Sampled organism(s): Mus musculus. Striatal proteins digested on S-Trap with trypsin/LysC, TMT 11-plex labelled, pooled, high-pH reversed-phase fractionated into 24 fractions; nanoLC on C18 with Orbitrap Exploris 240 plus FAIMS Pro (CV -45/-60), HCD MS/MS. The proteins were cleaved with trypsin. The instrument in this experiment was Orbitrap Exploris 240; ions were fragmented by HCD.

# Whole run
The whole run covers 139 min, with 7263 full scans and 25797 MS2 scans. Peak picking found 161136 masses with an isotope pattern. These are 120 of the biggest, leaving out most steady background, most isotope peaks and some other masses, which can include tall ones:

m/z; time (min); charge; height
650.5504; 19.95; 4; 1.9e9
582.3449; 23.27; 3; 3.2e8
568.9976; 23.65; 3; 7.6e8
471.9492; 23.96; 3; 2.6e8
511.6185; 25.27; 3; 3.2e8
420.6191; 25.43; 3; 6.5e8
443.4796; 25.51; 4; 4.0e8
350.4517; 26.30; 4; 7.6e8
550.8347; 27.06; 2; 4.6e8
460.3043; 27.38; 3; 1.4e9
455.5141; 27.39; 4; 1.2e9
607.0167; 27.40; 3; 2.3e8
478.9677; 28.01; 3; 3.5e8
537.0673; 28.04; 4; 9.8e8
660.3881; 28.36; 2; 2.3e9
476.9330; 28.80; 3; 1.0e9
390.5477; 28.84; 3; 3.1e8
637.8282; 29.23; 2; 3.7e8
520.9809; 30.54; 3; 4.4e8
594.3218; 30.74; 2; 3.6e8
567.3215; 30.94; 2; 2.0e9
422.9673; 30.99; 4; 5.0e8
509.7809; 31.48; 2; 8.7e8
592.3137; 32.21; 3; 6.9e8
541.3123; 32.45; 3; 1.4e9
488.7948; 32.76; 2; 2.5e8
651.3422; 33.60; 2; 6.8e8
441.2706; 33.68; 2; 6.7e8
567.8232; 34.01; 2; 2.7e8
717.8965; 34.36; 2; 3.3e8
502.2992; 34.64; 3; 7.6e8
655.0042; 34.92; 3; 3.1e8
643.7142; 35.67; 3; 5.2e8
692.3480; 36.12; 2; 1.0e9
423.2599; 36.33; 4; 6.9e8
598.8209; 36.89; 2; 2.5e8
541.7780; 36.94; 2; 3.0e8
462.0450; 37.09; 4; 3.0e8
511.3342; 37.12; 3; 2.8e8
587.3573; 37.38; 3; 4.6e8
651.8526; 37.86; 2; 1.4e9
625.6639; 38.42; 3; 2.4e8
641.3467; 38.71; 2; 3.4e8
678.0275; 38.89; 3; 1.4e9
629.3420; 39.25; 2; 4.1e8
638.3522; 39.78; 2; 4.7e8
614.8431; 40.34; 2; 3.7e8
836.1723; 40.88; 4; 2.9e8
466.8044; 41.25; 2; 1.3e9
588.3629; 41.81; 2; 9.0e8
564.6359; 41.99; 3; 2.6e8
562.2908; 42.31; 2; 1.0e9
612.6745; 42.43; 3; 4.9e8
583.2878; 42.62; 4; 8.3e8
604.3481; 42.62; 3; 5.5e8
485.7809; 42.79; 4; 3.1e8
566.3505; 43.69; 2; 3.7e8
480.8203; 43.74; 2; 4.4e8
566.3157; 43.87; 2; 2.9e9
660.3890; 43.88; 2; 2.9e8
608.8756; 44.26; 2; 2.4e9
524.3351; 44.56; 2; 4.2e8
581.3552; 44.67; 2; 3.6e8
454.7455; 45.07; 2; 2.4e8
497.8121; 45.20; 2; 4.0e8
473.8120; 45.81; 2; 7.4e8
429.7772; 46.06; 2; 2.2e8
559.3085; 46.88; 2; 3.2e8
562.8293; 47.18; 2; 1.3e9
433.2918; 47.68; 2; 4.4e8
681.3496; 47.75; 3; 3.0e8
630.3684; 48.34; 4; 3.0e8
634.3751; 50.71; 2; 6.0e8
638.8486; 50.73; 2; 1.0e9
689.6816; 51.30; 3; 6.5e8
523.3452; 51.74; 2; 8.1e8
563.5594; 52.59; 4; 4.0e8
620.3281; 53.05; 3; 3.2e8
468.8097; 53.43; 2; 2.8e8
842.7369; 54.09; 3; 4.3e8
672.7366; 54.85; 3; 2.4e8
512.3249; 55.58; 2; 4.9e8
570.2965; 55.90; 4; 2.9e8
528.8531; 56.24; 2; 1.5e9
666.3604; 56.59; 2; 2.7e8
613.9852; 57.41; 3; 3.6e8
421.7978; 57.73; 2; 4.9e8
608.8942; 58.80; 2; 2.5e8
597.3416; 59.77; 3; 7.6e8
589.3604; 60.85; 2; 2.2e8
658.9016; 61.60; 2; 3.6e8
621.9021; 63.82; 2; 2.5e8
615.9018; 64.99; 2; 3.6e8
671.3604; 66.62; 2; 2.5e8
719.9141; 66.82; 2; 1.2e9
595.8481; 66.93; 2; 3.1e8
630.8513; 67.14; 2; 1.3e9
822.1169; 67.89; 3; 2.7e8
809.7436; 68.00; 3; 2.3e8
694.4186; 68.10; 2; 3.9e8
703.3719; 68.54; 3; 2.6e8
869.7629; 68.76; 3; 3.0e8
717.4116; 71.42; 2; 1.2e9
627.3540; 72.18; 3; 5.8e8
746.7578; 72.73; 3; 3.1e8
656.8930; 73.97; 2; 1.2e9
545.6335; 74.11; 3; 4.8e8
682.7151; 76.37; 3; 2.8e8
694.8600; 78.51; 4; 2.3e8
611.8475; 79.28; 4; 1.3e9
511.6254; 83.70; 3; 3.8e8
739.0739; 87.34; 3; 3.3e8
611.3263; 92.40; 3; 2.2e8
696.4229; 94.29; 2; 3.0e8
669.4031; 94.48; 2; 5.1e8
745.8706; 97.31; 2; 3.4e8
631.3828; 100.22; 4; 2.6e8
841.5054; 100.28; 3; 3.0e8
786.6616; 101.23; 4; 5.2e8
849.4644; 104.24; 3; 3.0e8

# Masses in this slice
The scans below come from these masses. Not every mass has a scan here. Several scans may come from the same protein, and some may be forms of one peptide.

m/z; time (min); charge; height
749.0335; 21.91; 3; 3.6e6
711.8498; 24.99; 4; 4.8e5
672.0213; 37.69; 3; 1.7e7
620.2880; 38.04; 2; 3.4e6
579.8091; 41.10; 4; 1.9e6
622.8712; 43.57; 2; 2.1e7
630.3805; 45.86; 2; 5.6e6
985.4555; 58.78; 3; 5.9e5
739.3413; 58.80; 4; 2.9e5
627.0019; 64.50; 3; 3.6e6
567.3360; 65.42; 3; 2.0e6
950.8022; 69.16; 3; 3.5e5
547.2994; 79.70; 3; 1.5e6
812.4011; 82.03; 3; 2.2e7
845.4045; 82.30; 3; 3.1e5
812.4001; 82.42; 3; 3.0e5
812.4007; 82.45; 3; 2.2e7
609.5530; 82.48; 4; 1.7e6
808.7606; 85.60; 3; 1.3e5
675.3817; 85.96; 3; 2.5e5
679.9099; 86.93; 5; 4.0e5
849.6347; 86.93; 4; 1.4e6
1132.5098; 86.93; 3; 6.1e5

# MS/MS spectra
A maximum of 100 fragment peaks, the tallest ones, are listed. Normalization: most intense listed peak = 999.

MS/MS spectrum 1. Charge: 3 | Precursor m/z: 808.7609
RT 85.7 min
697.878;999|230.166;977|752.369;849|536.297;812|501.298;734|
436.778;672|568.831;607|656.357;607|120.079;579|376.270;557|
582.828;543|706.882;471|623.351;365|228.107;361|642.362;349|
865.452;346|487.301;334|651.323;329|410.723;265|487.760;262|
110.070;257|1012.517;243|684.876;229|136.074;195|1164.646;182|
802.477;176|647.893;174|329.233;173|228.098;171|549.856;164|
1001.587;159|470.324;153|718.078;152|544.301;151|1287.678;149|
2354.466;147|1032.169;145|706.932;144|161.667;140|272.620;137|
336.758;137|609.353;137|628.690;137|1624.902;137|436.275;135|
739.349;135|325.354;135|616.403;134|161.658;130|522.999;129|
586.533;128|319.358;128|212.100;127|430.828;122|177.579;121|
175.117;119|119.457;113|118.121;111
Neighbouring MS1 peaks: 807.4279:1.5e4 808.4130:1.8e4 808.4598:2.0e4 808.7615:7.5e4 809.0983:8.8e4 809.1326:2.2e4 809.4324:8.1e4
Possible peptides: {"(tmt)-K(tmt)IGDEYFTFITDC(cam)K(tmt)": "99%"}
Source protein: T-complex protein 1 subunit gamma (Cct3, P80318)
Peak identities: 120.079 imm(F), 136.074 imm(Y), 230.166 whole tag, 376.270 y1+, 436.778 b4++, 501.298 b5++, 536.297 y2+, 582.828 b6++, 651.323 y3+, 656.357 b7++, 697.878 b8-H2O++, 706.882 b8++, 752.369 y4+, 865.452 y5+, 1001.587 b5+, 1012.517 y6+, 1164.646 b6+

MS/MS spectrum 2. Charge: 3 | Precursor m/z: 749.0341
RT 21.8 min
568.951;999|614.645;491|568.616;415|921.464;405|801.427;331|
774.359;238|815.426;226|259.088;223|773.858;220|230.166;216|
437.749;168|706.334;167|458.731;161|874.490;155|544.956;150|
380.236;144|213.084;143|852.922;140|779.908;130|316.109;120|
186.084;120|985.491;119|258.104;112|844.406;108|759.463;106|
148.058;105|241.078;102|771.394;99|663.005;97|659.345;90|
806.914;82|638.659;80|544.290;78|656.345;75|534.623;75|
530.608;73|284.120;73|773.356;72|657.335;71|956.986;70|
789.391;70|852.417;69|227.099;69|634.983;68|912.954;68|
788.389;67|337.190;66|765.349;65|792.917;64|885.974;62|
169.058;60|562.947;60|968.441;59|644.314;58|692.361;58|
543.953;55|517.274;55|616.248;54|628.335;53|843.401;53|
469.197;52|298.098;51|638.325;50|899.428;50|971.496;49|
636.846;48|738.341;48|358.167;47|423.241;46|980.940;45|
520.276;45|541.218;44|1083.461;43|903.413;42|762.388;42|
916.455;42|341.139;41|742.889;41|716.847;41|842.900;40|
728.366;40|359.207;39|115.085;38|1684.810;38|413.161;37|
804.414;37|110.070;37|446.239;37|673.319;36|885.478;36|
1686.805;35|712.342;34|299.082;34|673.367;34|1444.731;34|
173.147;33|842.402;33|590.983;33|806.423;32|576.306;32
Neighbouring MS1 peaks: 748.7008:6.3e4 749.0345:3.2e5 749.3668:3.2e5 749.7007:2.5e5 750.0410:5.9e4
Possible peptides: {"(tmt)-K(tmt)GDDQNRQTGAPDAGQE": "99%"}
Source protein: T-complex protein 1 subunit gamma (Cct3, P80318)
Peak identities: 148.058 y1+, 230.166 whole tag, 258.104 y2-H2O+, 259.088 y2-NH3+, 284.120 internal APD, 316.109 y3-NH3+, 341.139 internal GAPD, 358.167 internal QTGA, 380.236 b3++, 437.749 b4++, 469.197 internal PDAGQ, 616.248 y6+, 628.335 b7-NH3++, 636.846 b7++, 692.361 b8-NH3++, 742.889 b9-NH3++, 759.463 b3+, 771.394 b10-NH3++, 779.908 b10++, 806.423 b11-H2O++, 806.914 b11-NH3++, 815.426 b11++, 874.490 b4+, 912.954 b13-NH3++, 921.464 b13++, 956.986 b14++, 985.491 b15++

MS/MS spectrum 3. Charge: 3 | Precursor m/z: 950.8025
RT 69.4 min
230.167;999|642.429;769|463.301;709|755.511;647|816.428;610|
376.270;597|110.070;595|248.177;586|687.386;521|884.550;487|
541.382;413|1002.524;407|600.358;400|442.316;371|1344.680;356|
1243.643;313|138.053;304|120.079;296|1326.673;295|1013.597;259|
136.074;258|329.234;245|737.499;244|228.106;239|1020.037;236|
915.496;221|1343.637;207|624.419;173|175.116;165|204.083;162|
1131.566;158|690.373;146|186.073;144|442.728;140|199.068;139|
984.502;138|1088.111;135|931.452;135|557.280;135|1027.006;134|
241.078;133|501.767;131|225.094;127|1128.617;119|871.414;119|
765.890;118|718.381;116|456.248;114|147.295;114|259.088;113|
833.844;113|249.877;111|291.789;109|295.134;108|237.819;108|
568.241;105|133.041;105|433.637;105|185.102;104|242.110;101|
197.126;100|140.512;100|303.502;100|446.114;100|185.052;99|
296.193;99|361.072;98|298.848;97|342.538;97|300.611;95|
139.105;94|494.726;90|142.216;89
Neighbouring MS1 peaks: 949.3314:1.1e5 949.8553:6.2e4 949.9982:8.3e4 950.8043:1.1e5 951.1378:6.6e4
Possible peptides: {"(tmt)-VLVTIEEDDTVM(ox)EESVESHSK(tmt)": "99%"}
Source protein: N-acetylneuraminate-9-phosphate synthase (Nans, Q99J77)
Peak identities: 110.070 imm(H), 225.094 internal SH, 230.167 whole tag, 241.078 internal EE-H2O, 259.088 internal EE, 329.234 b1+, 376.270 y1+, 442.316 b2+, 463.301 y2+, 501.767 y7++, 541.382 b3+, 557.280 y8-H2O++, 600.358 y3+, 624.419 b4-H2O+, 642.429 b4+, 687.386 y4+, 737.499 b5-H2O+, 755.511 b5+, 816.428 y5+, 884.550 b6+, 915.496 y6+, 1002.524 y7+, 1013.597 b7+, 1128.617 b8+, 1131.566 y8+, 1243.643 b9+, 1326.673 b10-H2O+, 1343.637 y10-CH4SO+, 1344.680 b10+

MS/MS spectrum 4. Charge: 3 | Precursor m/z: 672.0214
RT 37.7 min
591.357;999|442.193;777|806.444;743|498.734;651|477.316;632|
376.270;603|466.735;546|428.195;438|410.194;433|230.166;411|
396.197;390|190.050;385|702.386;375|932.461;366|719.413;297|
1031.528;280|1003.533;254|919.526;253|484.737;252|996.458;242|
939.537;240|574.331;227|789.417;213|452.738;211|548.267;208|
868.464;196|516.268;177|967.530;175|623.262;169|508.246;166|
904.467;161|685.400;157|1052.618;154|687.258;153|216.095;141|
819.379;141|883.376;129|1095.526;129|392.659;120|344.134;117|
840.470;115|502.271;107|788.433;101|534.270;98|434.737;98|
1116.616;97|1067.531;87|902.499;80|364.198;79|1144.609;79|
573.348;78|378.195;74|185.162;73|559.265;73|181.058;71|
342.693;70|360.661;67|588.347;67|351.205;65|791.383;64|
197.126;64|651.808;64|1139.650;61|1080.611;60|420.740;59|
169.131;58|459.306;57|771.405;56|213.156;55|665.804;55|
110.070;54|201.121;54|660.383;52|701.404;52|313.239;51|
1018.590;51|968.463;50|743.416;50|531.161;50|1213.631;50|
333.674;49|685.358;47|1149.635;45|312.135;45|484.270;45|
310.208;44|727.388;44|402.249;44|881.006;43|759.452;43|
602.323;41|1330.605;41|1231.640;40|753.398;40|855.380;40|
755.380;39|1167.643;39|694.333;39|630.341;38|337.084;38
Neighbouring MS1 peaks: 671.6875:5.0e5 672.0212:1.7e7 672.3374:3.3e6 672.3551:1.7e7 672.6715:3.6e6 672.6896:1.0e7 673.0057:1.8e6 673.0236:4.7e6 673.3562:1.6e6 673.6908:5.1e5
Possible peptides: {"(ac)-M(ox)M(ox)GHRPVLVLSQNTK(tmt)": "99%"}
Source protein: T-complex protein 1 subunit gamma (Cct3, P80318)
Peak identities: 110.070 imm(H), 169.131 internal PV-CO, 185.162 internal VL-CO, 190.050 b1+, 197.126 internal PV, 201.121 internal LS, 213.156 internal VL, 216.095 internal SQ, 230.166 whole tag, 310.208 internal PVL, 337.084 b2+, 344.134 b5++, 351.205 y4-H2O++, 376.270 y1+, 392.659 b6++, 442.193 b7++, 459.306 y2-H2O+, 477.316 y2+, 498.734 b8++, 531.161 b4+, 548.267 b9++, 573.348 y3-H2O+, 574.331 y3-NH3+, 591.357 y3+, 623.262 b5-CH4SO+, 687.258 b5+, 701.404 y4-H2O+, 702.386 y4-NH3+, 719.413 y4+, 788.433 y5-H2O+, 789.417 y5-NH3+, 806.444 y5+, 819.379 b7-CH4SO+, 855.380 a7+, 883.376 b7+, 902.499 y6-NH3+, 919.526 y6+, 932.461 b8-CH4SO+, 968.463 a8+, 996.458 b8+, 1018.590 y7+, 1031.528 b9-CH4SO+, 1067.531 a9+, 1095.526 b9+, 1144.609 b10-CH4SO+, 1231.640 b11-CH4SO+

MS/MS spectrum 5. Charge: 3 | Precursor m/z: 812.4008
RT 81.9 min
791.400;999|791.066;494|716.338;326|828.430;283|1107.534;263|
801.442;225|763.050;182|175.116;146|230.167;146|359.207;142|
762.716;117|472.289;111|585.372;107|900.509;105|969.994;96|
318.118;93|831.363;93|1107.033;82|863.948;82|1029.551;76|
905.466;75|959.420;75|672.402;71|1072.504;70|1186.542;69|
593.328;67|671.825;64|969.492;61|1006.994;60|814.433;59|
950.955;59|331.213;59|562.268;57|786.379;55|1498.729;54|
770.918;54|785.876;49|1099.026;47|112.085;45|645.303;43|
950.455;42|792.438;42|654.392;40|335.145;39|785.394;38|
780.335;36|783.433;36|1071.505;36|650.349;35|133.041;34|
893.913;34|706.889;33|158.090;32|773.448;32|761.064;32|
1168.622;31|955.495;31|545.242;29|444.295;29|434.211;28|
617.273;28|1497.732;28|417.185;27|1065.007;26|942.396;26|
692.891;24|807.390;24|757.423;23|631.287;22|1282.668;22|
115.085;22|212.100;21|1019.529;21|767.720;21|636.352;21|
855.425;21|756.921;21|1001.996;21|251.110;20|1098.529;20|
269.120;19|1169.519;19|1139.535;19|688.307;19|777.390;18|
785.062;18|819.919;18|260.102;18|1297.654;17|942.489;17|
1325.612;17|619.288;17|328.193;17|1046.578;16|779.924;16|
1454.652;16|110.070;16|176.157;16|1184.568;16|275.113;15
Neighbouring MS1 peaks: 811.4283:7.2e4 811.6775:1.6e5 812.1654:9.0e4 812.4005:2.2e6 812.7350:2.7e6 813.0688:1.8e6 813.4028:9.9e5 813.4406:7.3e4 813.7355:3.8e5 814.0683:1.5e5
Possible peptides: {"(tmt)-EILSEVERNLQDAM(ox)QVC(cam)R": "99%"}
Source protein: T-complex protein 1 subunit gamma (Cct3, P80318)
Peak identities: 112.085 imm(R-NH3), 133.041 imm(C(cam)), 158.090 y1-NH3+, 175.116 y1+, 230.167 whole tag, 318.118 y2-NH3+, 331.213 a1+, 335.145 y2+, 359.207 b1+, 417.185 y3-NH3+, 434.211 y3+, 444.295 a2+, 472.289 b2+, 545.242 y4-NH3+, 562.268 y4+, 585.372 b3+, 593.328 b8++, 645.303 y5-CH4SO+, 650.349 b9++, 654.392 b4-H2O+, 672.402 b4+, 706.889 b10++, 716.338 y6-CH4SO+, 770.918 b11++, 773.448 a5+, 780.335 y6+, 783.433 b5-H2O+, 791.066 precursor-CH4SO+++, 791.400 precursor-CH4SO+++ 13C, 801.442 b5+, 819.919 b12-NH3++, 828.430 b12++, 831.363 y7-CH4SO+, 863.948 b13++, 900.509 b6+, 959.420 y8-CH4SO+, 1029.551 b7+, 1072.504 y9-CH4SO+, 1168.622 b8-NH3+, 1186.542 y10-CH4SO+, 1282.668 b9-NH3+

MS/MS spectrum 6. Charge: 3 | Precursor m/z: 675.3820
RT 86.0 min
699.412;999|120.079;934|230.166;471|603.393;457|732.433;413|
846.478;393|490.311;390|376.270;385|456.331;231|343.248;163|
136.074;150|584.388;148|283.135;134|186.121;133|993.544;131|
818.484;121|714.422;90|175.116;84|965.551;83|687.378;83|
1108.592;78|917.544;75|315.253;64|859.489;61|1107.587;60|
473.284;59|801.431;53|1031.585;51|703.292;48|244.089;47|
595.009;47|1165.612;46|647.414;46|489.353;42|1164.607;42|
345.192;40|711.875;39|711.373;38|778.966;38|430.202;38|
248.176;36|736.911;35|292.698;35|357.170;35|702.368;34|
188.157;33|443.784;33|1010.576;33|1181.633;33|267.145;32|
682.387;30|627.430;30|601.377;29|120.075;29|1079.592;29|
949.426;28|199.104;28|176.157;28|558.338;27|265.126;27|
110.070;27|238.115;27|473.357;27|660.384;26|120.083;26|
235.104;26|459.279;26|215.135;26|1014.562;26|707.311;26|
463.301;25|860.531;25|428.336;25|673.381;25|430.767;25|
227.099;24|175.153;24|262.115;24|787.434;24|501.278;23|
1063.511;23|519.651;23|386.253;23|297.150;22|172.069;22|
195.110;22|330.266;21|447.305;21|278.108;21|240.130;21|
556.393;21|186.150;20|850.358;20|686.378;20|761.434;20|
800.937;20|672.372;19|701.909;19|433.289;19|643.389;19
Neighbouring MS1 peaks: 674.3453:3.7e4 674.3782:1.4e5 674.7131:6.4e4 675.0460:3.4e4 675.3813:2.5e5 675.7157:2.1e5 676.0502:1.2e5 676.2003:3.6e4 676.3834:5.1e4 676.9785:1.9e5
Possible peptides: unknown

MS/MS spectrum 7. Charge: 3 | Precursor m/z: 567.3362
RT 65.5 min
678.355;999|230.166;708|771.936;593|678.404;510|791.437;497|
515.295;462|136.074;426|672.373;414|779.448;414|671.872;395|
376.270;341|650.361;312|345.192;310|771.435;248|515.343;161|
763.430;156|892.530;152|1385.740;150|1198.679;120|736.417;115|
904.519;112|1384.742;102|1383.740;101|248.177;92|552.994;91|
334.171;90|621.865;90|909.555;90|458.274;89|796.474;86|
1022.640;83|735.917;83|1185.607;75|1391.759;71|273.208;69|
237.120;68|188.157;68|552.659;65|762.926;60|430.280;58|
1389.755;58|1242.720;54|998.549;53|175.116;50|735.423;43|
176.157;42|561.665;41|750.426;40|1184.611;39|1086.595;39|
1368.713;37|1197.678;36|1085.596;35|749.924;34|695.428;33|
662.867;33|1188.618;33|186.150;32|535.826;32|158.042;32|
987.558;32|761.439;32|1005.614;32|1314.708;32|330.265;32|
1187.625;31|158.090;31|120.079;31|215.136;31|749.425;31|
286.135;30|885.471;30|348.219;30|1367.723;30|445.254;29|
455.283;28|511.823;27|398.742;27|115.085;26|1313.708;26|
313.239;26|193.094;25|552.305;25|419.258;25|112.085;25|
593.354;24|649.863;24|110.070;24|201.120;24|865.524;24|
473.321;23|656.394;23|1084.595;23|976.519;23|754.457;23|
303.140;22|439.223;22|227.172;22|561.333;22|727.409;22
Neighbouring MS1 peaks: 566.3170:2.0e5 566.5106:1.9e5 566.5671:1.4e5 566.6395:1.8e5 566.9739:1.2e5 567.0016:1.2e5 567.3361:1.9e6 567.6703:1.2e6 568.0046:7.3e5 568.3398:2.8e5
Possible peptides: {"(tmt)-DLGYIITYRK(tmt)": "99%"}
Source protein: Tissue factor (F3, P20352)
Peak identities: 112.085 imm(R-NH3), 136.074 imm(Y), 215.136 internal IT, 227.172 internal II, 230.166 whole tag, 334.171 internal LGY, 345.192 b1+, 348.219 y3++, 376.270 y1+, 398.742 y4++, 430.280 a2+, 455.283 y5++, 458.274 b2+, 511.823 y6++, 515.295 b3+, 515.343 y2-NH3+, 561.333 precursor-H2O+++, 561.665 precursor-H2O+++ 13C, 593.354 y7++, 621.865 y8++, 650.361 a4+, 662.867 b9++, 678.355 b4+, 678.404 y9++, 695.428 y3+, 779.448 y4-NH3+, 791.437 b5+, 796.474 y4+, 892.530 y5-NH3+, 904.519 b6+, 909.555 y5+, 987.558 b7-H2O+, 1005.614 y6-NH3+, 1022.640 y6+, 1242.720 y8+

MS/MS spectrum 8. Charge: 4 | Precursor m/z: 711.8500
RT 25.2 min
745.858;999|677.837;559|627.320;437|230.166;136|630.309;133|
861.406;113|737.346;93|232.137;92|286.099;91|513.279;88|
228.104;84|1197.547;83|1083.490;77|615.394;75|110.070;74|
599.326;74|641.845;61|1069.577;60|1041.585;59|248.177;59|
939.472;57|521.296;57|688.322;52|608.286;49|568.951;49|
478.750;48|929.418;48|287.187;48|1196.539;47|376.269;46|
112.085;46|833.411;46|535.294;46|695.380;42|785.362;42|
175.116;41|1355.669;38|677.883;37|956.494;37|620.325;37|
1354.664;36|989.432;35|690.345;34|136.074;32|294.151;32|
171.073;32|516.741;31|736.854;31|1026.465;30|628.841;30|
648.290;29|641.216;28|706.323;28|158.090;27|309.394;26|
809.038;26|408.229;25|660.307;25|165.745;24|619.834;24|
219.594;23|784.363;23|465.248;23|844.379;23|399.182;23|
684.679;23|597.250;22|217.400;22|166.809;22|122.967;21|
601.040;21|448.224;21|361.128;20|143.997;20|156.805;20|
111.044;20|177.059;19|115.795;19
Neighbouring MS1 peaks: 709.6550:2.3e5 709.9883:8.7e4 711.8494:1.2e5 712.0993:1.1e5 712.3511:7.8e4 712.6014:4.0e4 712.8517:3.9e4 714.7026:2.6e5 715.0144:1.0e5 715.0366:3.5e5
Possible peptides: {"(tmt)-NGPRGTSGLP(ox)GDPGPRGPP(ox)GEP(ox)GVEGR": "40%"}
Source protein: Complement C1q subcomponent subunit C (C1qc, Q02105), if the peptide is right
Peak identities: 112.085 imm(R-NH3), 158.090 y1-NH3+, 171.073 internal P(ox)G, 175.116 y1+, 230.166 whole tag, 232.137 y2+, 286.099 internal P(ox)GD, 399.182 internal LP(ox)GD, 408.229 internal PGPR, 465.248 internal PGPRG, 478.750 b8++, 535.294 b9++, 620.325 b11++, 630.309 y6+, 660.307 y13-NH3++, 677.837 b12++, 688.322 y14-H2O++, 736.854 y15-H2O++, 737.346 y15-NH3++, 745.858 y15++, 929.418 y9+, 939.472 b8-NH3+, 956.494 b8+, 1026.465 y10+, 1041.585 a9+, 1069.577 b9+, 1083.490 y11+, 1354.664 b12+, 1355.669 b12+ 13C

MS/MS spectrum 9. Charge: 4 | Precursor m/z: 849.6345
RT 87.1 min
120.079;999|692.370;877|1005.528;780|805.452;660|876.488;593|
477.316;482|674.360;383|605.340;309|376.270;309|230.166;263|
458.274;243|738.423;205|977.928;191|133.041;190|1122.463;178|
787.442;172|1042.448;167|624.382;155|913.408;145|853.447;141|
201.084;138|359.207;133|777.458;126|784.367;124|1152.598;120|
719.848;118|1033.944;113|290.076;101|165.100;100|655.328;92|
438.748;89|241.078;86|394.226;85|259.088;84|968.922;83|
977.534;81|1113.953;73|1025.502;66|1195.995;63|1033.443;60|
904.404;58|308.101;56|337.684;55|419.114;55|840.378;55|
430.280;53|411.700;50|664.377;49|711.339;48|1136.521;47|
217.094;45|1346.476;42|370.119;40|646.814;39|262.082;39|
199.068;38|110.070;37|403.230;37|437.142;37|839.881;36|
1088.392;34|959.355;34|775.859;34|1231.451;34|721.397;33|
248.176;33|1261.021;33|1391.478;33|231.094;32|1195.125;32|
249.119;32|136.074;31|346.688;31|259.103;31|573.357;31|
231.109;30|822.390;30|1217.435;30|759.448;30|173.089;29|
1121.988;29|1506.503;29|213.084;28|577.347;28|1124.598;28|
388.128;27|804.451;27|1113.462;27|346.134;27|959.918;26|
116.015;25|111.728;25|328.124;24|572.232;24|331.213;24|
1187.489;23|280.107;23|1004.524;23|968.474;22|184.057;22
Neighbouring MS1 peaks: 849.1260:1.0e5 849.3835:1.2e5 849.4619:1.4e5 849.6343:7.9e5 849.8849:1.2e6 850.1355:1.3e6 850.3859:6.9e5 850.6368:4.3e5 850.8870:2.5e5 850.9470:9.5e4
Possible peptides: {"(tmt)-EVFSLAEFC(cam)EEEEEERQGDDNFTK(tmt)": "99%"}
Source protein: Protein FAM114A2 (Fam114a2, Q8VE88)
Peak identities: 120.079 imm(F), 133.041 imm(C(cam)), 173.089 internal AE-CO, 201.084 internal AE, 230.166 whole tag, 231.094 internal EE-CO, 231.109 internal FT-H2O, 241.078 internal EE-H2O, 249.119 internal FT, 259.088 internal EE, 262.082 internal C(cam)E-CO, 280.107 internal FC(cam)-CO, 290.076 internal C(cam)E, 308.101 internal FC(cam), 331.213 a1+, 359.207 b1+, 370.119 internal EEE-H2O, 376.270 y1+, 388.128 internal EEE, 419.114 internal C(cam)EE, 430.280 a2+, 437.142 internal EFC(cam), 458.274 b2+, 477.316 y2+, 577.347 a3+, 605.340 b3+, 624.382 y3+, 646.814 y9-NH3++, 655.328 y9++, 664.377 a4+, 674.360 b4-H2O+, 692.370 b4+, 711.339 y10-NH3++, 719.848 y10++, 721.397 y4-NH3+, 738.423 y4+, 775.859 y11-NH3++, 777.458 a5+, 784.367 y11++, 787.442 b5-H2O+, 805.452 b5+, 839.881 y12-H2O++, 840.378 y12-NH3++, 853.447 y5+, 876.488 b6+, 904.404 y13-H2O++, 913.408 y13++, 968.474 y6+, 968.922 y14-H2O++, 977.534 a7+, 977.928 y14++, 1005.528 b7+, 1025.502 y7+, 1033.443 y15-H2O++, 1033.944 y15-NH3++, 1042.448 y15++, 1113.462 y16-H2O++, 1113.953 y16-NH3++, 1121.988 b16++, 1122.463 y16++, 1124.598 a8+, 1136.521 y8-NH3+, 1152.598 b8+, 1187.489 y17-NH3++, 1195.995 y17++

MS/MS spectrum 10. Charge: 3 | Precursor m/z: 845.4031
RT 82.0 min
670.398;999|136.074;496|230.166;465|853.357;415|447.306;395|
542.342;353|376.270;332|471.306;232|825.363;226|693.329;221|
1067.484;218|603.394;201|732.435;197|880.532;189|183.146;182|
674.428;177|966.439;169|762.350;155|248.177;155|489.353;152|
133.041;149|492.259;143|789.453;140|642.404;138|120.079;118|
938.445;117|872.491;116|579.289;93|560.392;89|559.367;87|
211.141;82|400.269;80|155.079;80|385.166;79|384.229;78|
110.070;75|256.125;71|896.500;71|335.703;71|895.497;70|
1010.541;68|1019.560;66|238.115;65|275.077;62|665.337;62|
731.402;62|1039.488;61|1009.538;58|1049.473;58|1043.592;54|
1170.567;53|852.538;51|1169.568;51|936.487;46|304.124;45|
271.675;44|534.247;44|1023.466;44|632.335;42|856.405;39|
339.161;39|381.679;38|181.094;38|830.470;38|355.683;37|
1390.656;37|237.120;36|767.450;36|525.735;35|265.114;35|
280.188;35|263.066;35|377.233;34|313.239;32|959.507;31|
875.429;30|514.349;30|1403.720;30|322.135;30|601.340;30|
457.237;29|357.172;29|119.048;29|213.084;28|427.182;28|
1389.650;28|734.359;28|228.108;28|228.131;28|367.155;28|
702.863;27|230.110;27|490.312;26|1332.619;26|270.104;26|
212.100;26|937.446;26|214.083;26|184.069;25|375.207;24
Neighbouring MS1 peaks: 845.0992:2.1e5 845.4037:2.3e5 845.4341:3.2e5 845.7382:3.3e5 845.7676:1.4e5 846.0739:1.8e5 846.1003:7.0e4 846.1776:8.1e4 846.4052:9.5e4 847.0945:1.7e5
Possible peptides: {"(tmt)-FDSNC(cam)ITPGTEFM(ox)DNLAK(tmt)": "99%"}
Source protein: 5'-3' exoribonuclease 2 (Xrn2, Q9DBR1)
Peak identities: 120.079 imm(F), 133.041 imm(C(cam)), 230.166 whole tag, 238.115 internal TPG-H2O, 256.125 internal TPG, 357.172 internal TPGT, 376.270 y1+, 377.233 b1+, 385.166 internal PGTE, 447.306 y2+, 492.259 b2+, 560.392 y3+, 579.289 b3+, 665.337 a4+, 674.428 y4+, 693.329 b4+, 734.359 y11++, 789.453 y5+, 825.363 a5+, 853.357 b5+, 872.491 y6-CH4SO+, 936.487 y6+, 938.445 a6+, 966.439 b6+, 1019.560 y7-CH4SO+, 1039.488 a7+, 1049.473 b7-H2O+, 1067.484 b7+, 1403.720 y11-CH4SO+

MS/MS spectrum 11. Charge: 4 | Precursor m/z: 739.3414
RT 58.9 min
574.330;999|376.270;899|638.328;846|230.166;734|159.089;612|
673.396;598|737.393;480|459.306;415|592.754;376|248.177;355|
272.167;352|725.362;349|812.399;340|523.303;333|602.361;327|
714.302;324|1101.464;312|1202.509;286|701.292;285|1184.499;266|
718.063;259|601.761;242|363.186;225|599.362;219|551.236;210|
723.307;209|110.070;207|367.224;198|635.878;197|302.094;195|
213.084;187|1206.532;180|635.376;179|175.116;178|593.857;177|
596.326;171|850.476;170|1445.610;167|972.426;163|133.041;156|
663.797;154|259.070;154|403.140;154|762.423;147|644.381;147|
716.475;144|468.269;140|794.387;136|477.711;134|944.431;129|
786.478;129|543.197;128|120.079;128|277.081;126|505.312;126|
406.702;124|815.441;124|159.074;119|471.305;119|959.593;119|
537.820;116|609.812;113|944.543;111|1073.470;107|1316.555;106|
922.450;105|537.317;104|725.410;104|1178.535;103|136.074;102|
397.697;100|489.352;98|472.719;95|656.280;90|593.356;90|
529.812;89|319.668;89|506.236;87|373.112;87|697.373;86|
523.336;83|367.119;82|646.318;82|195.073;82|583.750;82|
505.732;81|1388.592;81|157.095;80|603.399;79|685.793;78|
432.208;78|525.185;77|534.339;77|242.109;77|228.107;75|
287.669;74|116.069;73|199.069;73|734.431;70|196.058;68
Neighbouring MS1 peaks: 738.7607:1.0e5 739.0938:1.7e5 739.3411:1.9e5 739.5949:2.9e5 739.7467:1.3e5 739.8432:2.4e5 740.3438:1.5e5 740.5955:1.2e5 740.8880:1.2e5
Possible peptides: {"(tmt)-HTQESC(cam)ETWGVN(deam)GETGTLVDM(ox)K(tmt)": "90%"}
Source protein: T-complex protein 1 subunit gamma (Cct3, P80318)
Peak identities: 110.070 imm(H), 133.041 imm(C(cam)), 157.095 internal GV, 159.074 internal TG, 159.089 imm(W), 230.166 whole tag, 287.669 y3-CH4SO++, 302.094 internal N(deam)GE, 319.668 y3++, 363.186 b4++, 367.224 b1+, 376.270 y1+, 397.697 b5-H2O++, 403.140 internal N(deam)GET, 406.702 b5++, 459.306 y2-CH4SO+, 468.269 b2+, 477.711 b6-H2O++, 523.303 y2+, 551.236 b7++, 574.330 y3-CH4SO+, 592.754 b8-H2O++, 596.326 b3+, 601.761 b8++, 638.328 y3+, 673.396 y4-CH4SO+, 685.793 b9-H2O++, 697.373 a4+, 714.302 b10-H2O++, 723.307 b10++, 725.362 b4+, 737.393 y4+, 786.478 y5-CH4SO+, 794.387 b5-H2O+, 812.399 b5+, 850.476 y5+, 944.431 a6+, 944.543 y7-CH4SO+, 972.426 b6+, 1073.470 a7+, 1101.464 b7+, 1184.499 b8-H2O+, 1202.509 b8+, 1388.592 b9+, 1445.610 b10+

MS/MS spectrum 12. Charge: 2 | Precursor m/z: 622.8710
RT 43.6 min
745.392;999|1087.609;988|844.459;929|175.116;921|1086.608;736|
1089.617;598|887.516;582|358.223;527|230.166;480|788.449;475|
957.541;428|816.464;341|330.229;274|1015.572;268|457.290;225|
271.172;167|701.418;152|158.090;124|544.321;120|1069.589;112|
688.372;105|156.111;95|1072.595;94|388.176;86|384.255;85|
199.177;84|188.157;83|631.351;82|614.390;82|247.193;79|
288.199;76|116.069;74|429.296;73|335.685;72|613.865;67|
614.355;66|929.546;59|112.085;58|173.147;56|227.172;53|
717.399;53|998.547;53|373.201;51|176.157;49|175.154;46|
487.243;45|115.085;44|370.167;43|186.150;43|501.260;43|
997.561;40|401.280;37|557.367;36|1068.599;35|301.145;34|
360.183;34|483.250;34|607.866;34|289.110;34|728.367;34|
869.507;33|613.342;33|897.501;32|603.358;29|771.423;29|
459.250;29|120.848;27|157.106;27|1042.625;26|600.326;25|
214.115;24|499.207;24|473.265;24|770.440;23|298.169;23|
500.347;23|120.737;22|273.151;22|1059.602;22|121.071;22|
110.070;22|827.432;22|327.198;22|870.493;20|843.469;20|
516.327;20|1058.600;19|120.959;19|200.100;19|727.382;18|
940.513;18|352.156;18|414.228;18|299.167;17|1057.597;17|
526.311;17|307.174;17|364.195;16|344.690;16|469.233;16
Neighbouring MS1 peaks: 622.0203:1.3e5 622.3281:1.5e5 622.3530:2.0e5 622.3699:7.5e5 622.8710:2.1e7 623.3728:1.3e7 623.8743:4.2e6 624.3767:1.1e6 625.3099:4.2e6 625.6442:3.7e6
Possible peptides: {"(tmt)-QVSSGGVLLR": "99%"}
Source protein: Complement C1q subcomponent subunit C (C1qc, Q02105)
Peak identities: 112.085 imm(R-NH3), 157.106 y1-H2O+, 158.090 y1-NH3+, 175.116 y1+, 199.177 internal LL-CO, 214.115 internal GGV, 227.172 internal LL, 230.166 whole tag, 271.172 y2-NH3+, 288.199 y2+, 289.110 internal SSGG, 301.145 internal SGGV, 327.198 internal GGVL, 330.229 a1+, 358.223 b1+, 384.255 y3-NH3+, 401.280 y3+, 429.296 a2+, 457.290 b2+, 500.347 y4+, 516.327 a3+, 526.311 b3-H2O+, 544.321 b3+, 557.367 y5+, 603.358 a4+, 613.342 b4-H2O+, 613.865 precursor-H2O++, 614.355 precursor-NH3++, 614.390 y6+, 631.351 b4+, 688.372 b5+, 701.418 y7+, 717.399 a6+, 727.382 b6-H2O+, 728.367 b6-NH3+, 745.392 b6+, 770.440 y8-H2O+, 771.423 y8-NH3+, 788.449 y8+, 816.464 a7+, 827.432 b7-NH3+, 844.459 b7+, 869.507 y9-H2O+, 870.493 y9-NH3+, 887.516 y9+, 929.546 a8+, 940.513 b8-NH3+, 957.541 b8+

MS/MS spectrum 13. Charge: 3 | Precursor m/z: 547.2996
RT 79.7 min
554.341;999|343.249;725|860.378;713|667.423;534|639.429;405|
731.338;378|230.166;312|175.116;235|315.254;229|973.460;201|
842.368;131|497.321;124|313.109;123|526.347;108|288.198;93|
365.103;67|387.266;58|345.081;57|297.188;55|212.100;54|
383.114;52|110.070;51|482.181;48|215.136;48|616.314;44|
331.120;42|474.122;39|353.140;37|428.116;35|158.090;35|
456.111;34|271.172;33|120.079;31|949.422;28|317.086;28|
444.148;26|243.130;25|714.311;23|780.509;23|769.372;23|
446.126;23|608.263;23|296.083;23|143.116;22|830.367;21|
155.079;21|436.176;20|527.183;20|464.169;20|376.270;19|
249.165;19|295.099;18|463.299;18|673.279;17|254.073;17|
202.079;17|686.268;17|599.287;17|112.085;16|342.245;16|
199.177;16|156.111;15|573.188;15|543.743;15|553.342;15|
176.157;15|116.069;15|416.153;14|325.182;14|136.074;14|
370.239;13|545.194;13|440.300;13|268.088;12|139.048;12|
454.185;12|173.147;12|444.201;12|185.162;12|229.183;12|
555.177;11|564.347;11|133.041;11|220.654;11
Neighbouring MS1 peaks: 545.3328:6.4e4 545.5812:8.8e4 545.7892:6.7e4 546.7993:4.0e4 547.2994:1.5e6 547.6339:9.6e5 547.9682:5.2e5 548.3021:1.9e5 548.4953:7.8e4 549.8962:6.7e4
Possible peptides: {"(tmt)-IPGGIIEDS(-h2o)C(cam)VLR": "90%"}
Source protein: T-complex protein 1 subunit gamma (Cct3, P80318)
Peak identities: 112.085 imm(R-NH3), 133.041 imm(C(cam)), 155.079 internal PG, 158.090 y1-NH3+, 175.116 y1+, 212.100 internal PGG, 215.136 internal IE-CO, 230.166 whole tag, 243.130 internal IE, 271.172 y2-NH3+, 288.198 y2+, 315.254 a1+, 325.182 internal PGGI, 343.249 b1+, 345.081 internal DS(-h2o)C(cam), 370.239 y3-NH3+, 387.266 y3+, 440.300 b2+, 444.148 internal DS(-h2o)C(cam)V, 474.122 internal EDS(-h2o)C(cam), 497.321 b3+, 526.347 a4+, 554.341 b4+, 599.287 y5-NH3+, 616.314 y5+, 639.429 a5+, 667.423 b5+, 714.311 y6-NH3+, 731.338 y6+, 780.509 b6+, 842.368 y7-H2O+, 860.378 y7+, 973.460 y8+

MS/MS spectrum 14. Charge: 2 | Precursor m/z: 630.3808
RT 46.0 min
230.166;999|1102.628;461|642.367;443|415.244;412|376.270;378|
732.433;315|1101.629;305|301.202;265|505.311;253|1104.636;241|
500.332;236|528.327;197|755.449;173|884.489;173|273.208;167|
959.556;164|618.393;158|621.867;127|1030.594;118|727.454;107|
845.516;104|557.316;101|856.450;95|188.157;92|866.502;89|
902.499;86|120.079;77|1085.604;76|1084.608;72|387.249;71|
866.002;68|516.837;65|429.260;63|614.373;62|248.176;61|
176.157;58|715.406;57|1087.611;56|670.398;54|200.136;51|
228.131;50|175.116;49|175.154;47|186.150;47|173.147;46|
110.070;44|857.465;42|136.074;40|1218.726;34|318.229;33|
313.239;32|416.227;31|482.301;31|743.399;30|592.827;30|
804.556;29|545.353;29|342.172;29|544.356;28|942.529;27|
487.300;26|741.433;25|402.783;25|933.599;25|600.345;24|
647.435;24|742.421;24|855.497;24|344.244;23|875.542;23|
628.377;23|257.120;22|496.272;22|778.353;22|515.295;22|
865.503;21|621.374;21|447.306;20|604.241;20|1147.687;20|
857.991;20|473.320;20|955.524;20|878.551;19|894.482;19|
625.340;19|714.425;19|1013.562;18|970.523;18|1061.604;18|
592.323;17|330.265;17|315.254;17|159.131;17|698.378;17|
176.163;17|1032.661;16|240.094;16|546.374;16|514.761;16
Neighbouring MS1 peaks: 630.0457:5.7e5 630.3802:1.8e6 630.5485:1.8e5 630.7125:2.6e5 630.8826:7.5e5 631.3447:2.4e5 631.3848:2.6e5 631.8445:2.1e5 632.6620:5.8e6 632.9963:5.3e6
Possible peptides: {"(tmt)-ANINIEK(tmt)": "99%"}
Source protein: Ras-related protein Rab-10 (Rab10, P61027)
Peak identities: 200.136 internal NI-CO, 228.131 internal NI, 230.166 whole tag, 273.208 a1+, 301.202 b1+, 342.172 internal NIN, 376.270 y1+, 387.249 a2+, 415.244 b2+, 487.300 y2-H2O+, 500.332 a3+, 505.311 y2+, 528.327 b3+, 614.373 a4+, 618.393 y3+, 621.374 precursor-H2O++, 621.867 precursor-NH3++, 625.340 b4-NH3+, 642.367 b4+, 714.425 y4-H2O+, 715.406 y4-NH3+, 727.454 a5+, 732.433 y4+, 755.449 b5+, 845.516 y5+, 884.489 b6+, 942.529 y6-NH3+, 959.556 y6+

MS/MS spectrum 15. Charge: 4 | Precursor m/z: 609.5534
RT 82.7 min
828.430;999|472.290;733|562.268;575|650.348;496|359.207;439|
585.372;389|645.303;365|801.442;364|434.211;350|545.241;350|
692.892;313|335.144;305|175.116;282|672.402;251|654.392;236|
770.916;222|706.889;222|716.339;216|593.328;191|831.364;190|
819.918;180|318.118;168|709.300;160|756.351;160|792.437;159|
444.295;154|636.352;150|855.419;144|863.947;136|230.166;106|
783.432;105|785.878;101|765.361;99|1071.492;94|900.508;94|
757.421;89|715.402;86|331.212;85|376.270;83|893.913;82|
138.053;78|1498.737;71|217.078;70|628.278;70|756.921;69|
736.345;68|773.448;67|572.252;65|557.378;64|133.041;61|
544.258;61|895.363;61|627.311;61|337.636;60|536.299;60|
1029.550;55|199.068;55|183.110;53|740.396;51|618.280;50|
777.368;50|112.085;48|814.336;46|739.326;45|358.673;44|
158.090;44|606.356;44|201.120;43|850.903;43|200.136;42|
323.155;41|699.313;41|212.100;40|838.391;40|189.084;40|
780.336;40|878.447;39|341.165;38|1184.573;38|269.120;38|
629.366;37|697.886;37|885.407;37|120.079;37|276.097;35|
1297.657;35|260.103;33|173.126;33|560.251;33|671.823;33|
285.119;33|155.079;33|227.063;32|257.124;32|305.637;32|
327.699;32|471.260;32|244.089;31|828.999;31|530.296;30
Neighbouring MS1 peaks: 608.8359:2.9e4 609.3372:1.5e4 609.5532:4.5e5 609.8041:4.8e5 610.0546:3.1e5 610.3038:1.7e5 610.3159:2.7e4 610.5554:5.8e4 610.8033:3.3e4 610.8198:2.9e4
The same neutral mass as scan 5, in a different charge state. The peaks in common include scan 5's b11++, b12++, b13++, y1+, y2+, y3+, y4+ and y6+.
Possible peptides: {"(tmt)-EILSEVERNLQDAM(ox)QVC(cam)R": "99%"}
Source protein: T-complex protein 1 subunit gamma (Cct3, P80318)
Peak identities: 112.085 imm(R-NH3), 133.041 imm(C(cam)), 158.090 y1-NH3+, 173.126 internal LS-CO, 175.116 y1+, 183.110 internal LS-H2O, 189.084 internal SE-CO, 199.068 internal SE-H2O, 201.120 internal LS, 217.078 internal SE, 230.166 whole tag, 244.089 internal QD, 260.103 internal VC(cam), 276.097 internal M(ox)Q, 318.118 y2-NH3+, 331.212 a1+, 335.144 y2+, 359.207 b1+, 434.211 y3+, 444.295 a2+, 472.290 b2+, 544.258 y4-H2O+, 545.241 y4-NH3+, 557.378 a3+, 562.268 y4+, 585.372 b3+, 593.328 b8++, 645.303 y5-CH4SO+, 650.348 b9++, 654.392 b4-H2O+, 672.402 b4+, 697.886 b10-H2O++, 706.889 b10++, 709.300 y5+, 716.339 y6-CH4SO+, 770.916 b11++, 773.448 a5+, 780.336 y6+, 783.432 b5-H2O+, 801.442 b5+, 819.918 b12-NH3++, 828.430 b12++, 831.364 y7-CH4SO+, 863.947 b13++, 895.363 y7+, 900.508 b6+, 1029.550 b7+

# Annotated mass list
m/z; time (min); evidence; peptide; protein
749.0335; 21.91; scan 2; (tmt)-K(tmt)GDDQNRQTGAPDAGQE; Cct3
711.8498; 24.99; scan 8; (tmt)-NGPRGTSGLP(ox)GDPGPRGPP(ox)GEP(ox)GVEGR (only a guess); C1qc, if the peptide is right
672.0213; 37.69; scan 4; (ac)-M(ox)M(ox)GHRPVLVLSQNTK(tmt); Cct3
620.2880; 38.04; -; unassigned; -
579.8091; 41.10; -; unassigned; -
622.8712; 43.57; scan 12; (tmt)-QVSSGGVLLR; C1qc
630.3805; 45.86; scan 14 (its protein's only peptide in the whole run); (tmt)-ANINIEK(tmt); Rab10 (rests on one peptide)
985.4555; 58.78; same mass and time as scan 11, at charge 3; (tmt)-HTQESC(cam)ETWGVN(deam)GETGTLVDM(ox)K(tmt); Cct3
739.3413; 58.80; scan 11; (tmt)-HTQESC(cam)ETWGVN(deam)GETGTLVDM(ox)K(tmt); Cct3
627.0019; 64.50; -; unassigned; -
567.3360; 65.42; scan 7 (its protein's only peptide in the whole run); (tmt)-DLGYIITYRK(tmt); F3 (rests on one peptide)
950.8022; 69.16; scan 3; (tmt)-VLVTIEEDDTVM(ox)EESVESHSK(tmt); Nans
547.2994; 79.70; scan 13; (tmt)-IPGGIIEDS(-h2o)C(cam)VLR; Cct3
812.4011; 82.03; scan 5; (tmt)-EILSEVERNLQDAM(ox)QVC(cam)R; Cct3
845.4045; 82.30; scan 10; (tmt)-FDSNC(cam)ITPGTEFM(ox)DNLAK(tmt); Xrn2
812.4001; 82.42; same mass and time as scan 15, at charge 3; (tmt)-EILSEVERNLQDAM(ox)QVC(cam)R; Cct3
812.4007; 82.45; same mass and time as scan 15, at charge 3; (tmt)-EILSEVERNLQDAM(ox)QVC(cam)R; Cct3
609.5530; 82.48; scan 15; (tmt)-EILSEVERNLQDAM(ox)QVC(cam)R; Cct3
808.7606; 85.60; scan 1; (tmt)-K(tmt)IGDEYFTFITDC(cam)K(tmt); Cct3
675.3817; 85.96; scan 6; unassigned; -
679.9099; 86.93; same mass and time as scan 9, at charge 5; (tmt)-EVFSLAEFC(cam)EEEEEERQGDDNFTK(tmt); Fam114a2
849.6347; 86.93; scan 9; (tmt)-EVFSLAEFC(cam)EEEEEERQGDDNFTK(tmt); Fam114a2
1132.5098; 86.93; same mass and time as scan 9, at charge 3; (tmt)-EVFSLAEFC(cam)EEEEEERQGDDNFTK(tmt); Fam114a2

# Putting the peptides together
- Scans 1, 2, 4, 5, 11, 13 and 15: 6 peptides of T-complex protein 1 subunit gamma (Cct3, P80318). These scans cover residues 1-15, 204-216, 354-367, 382-399, 470-491 and 529-545 of its 545 residues.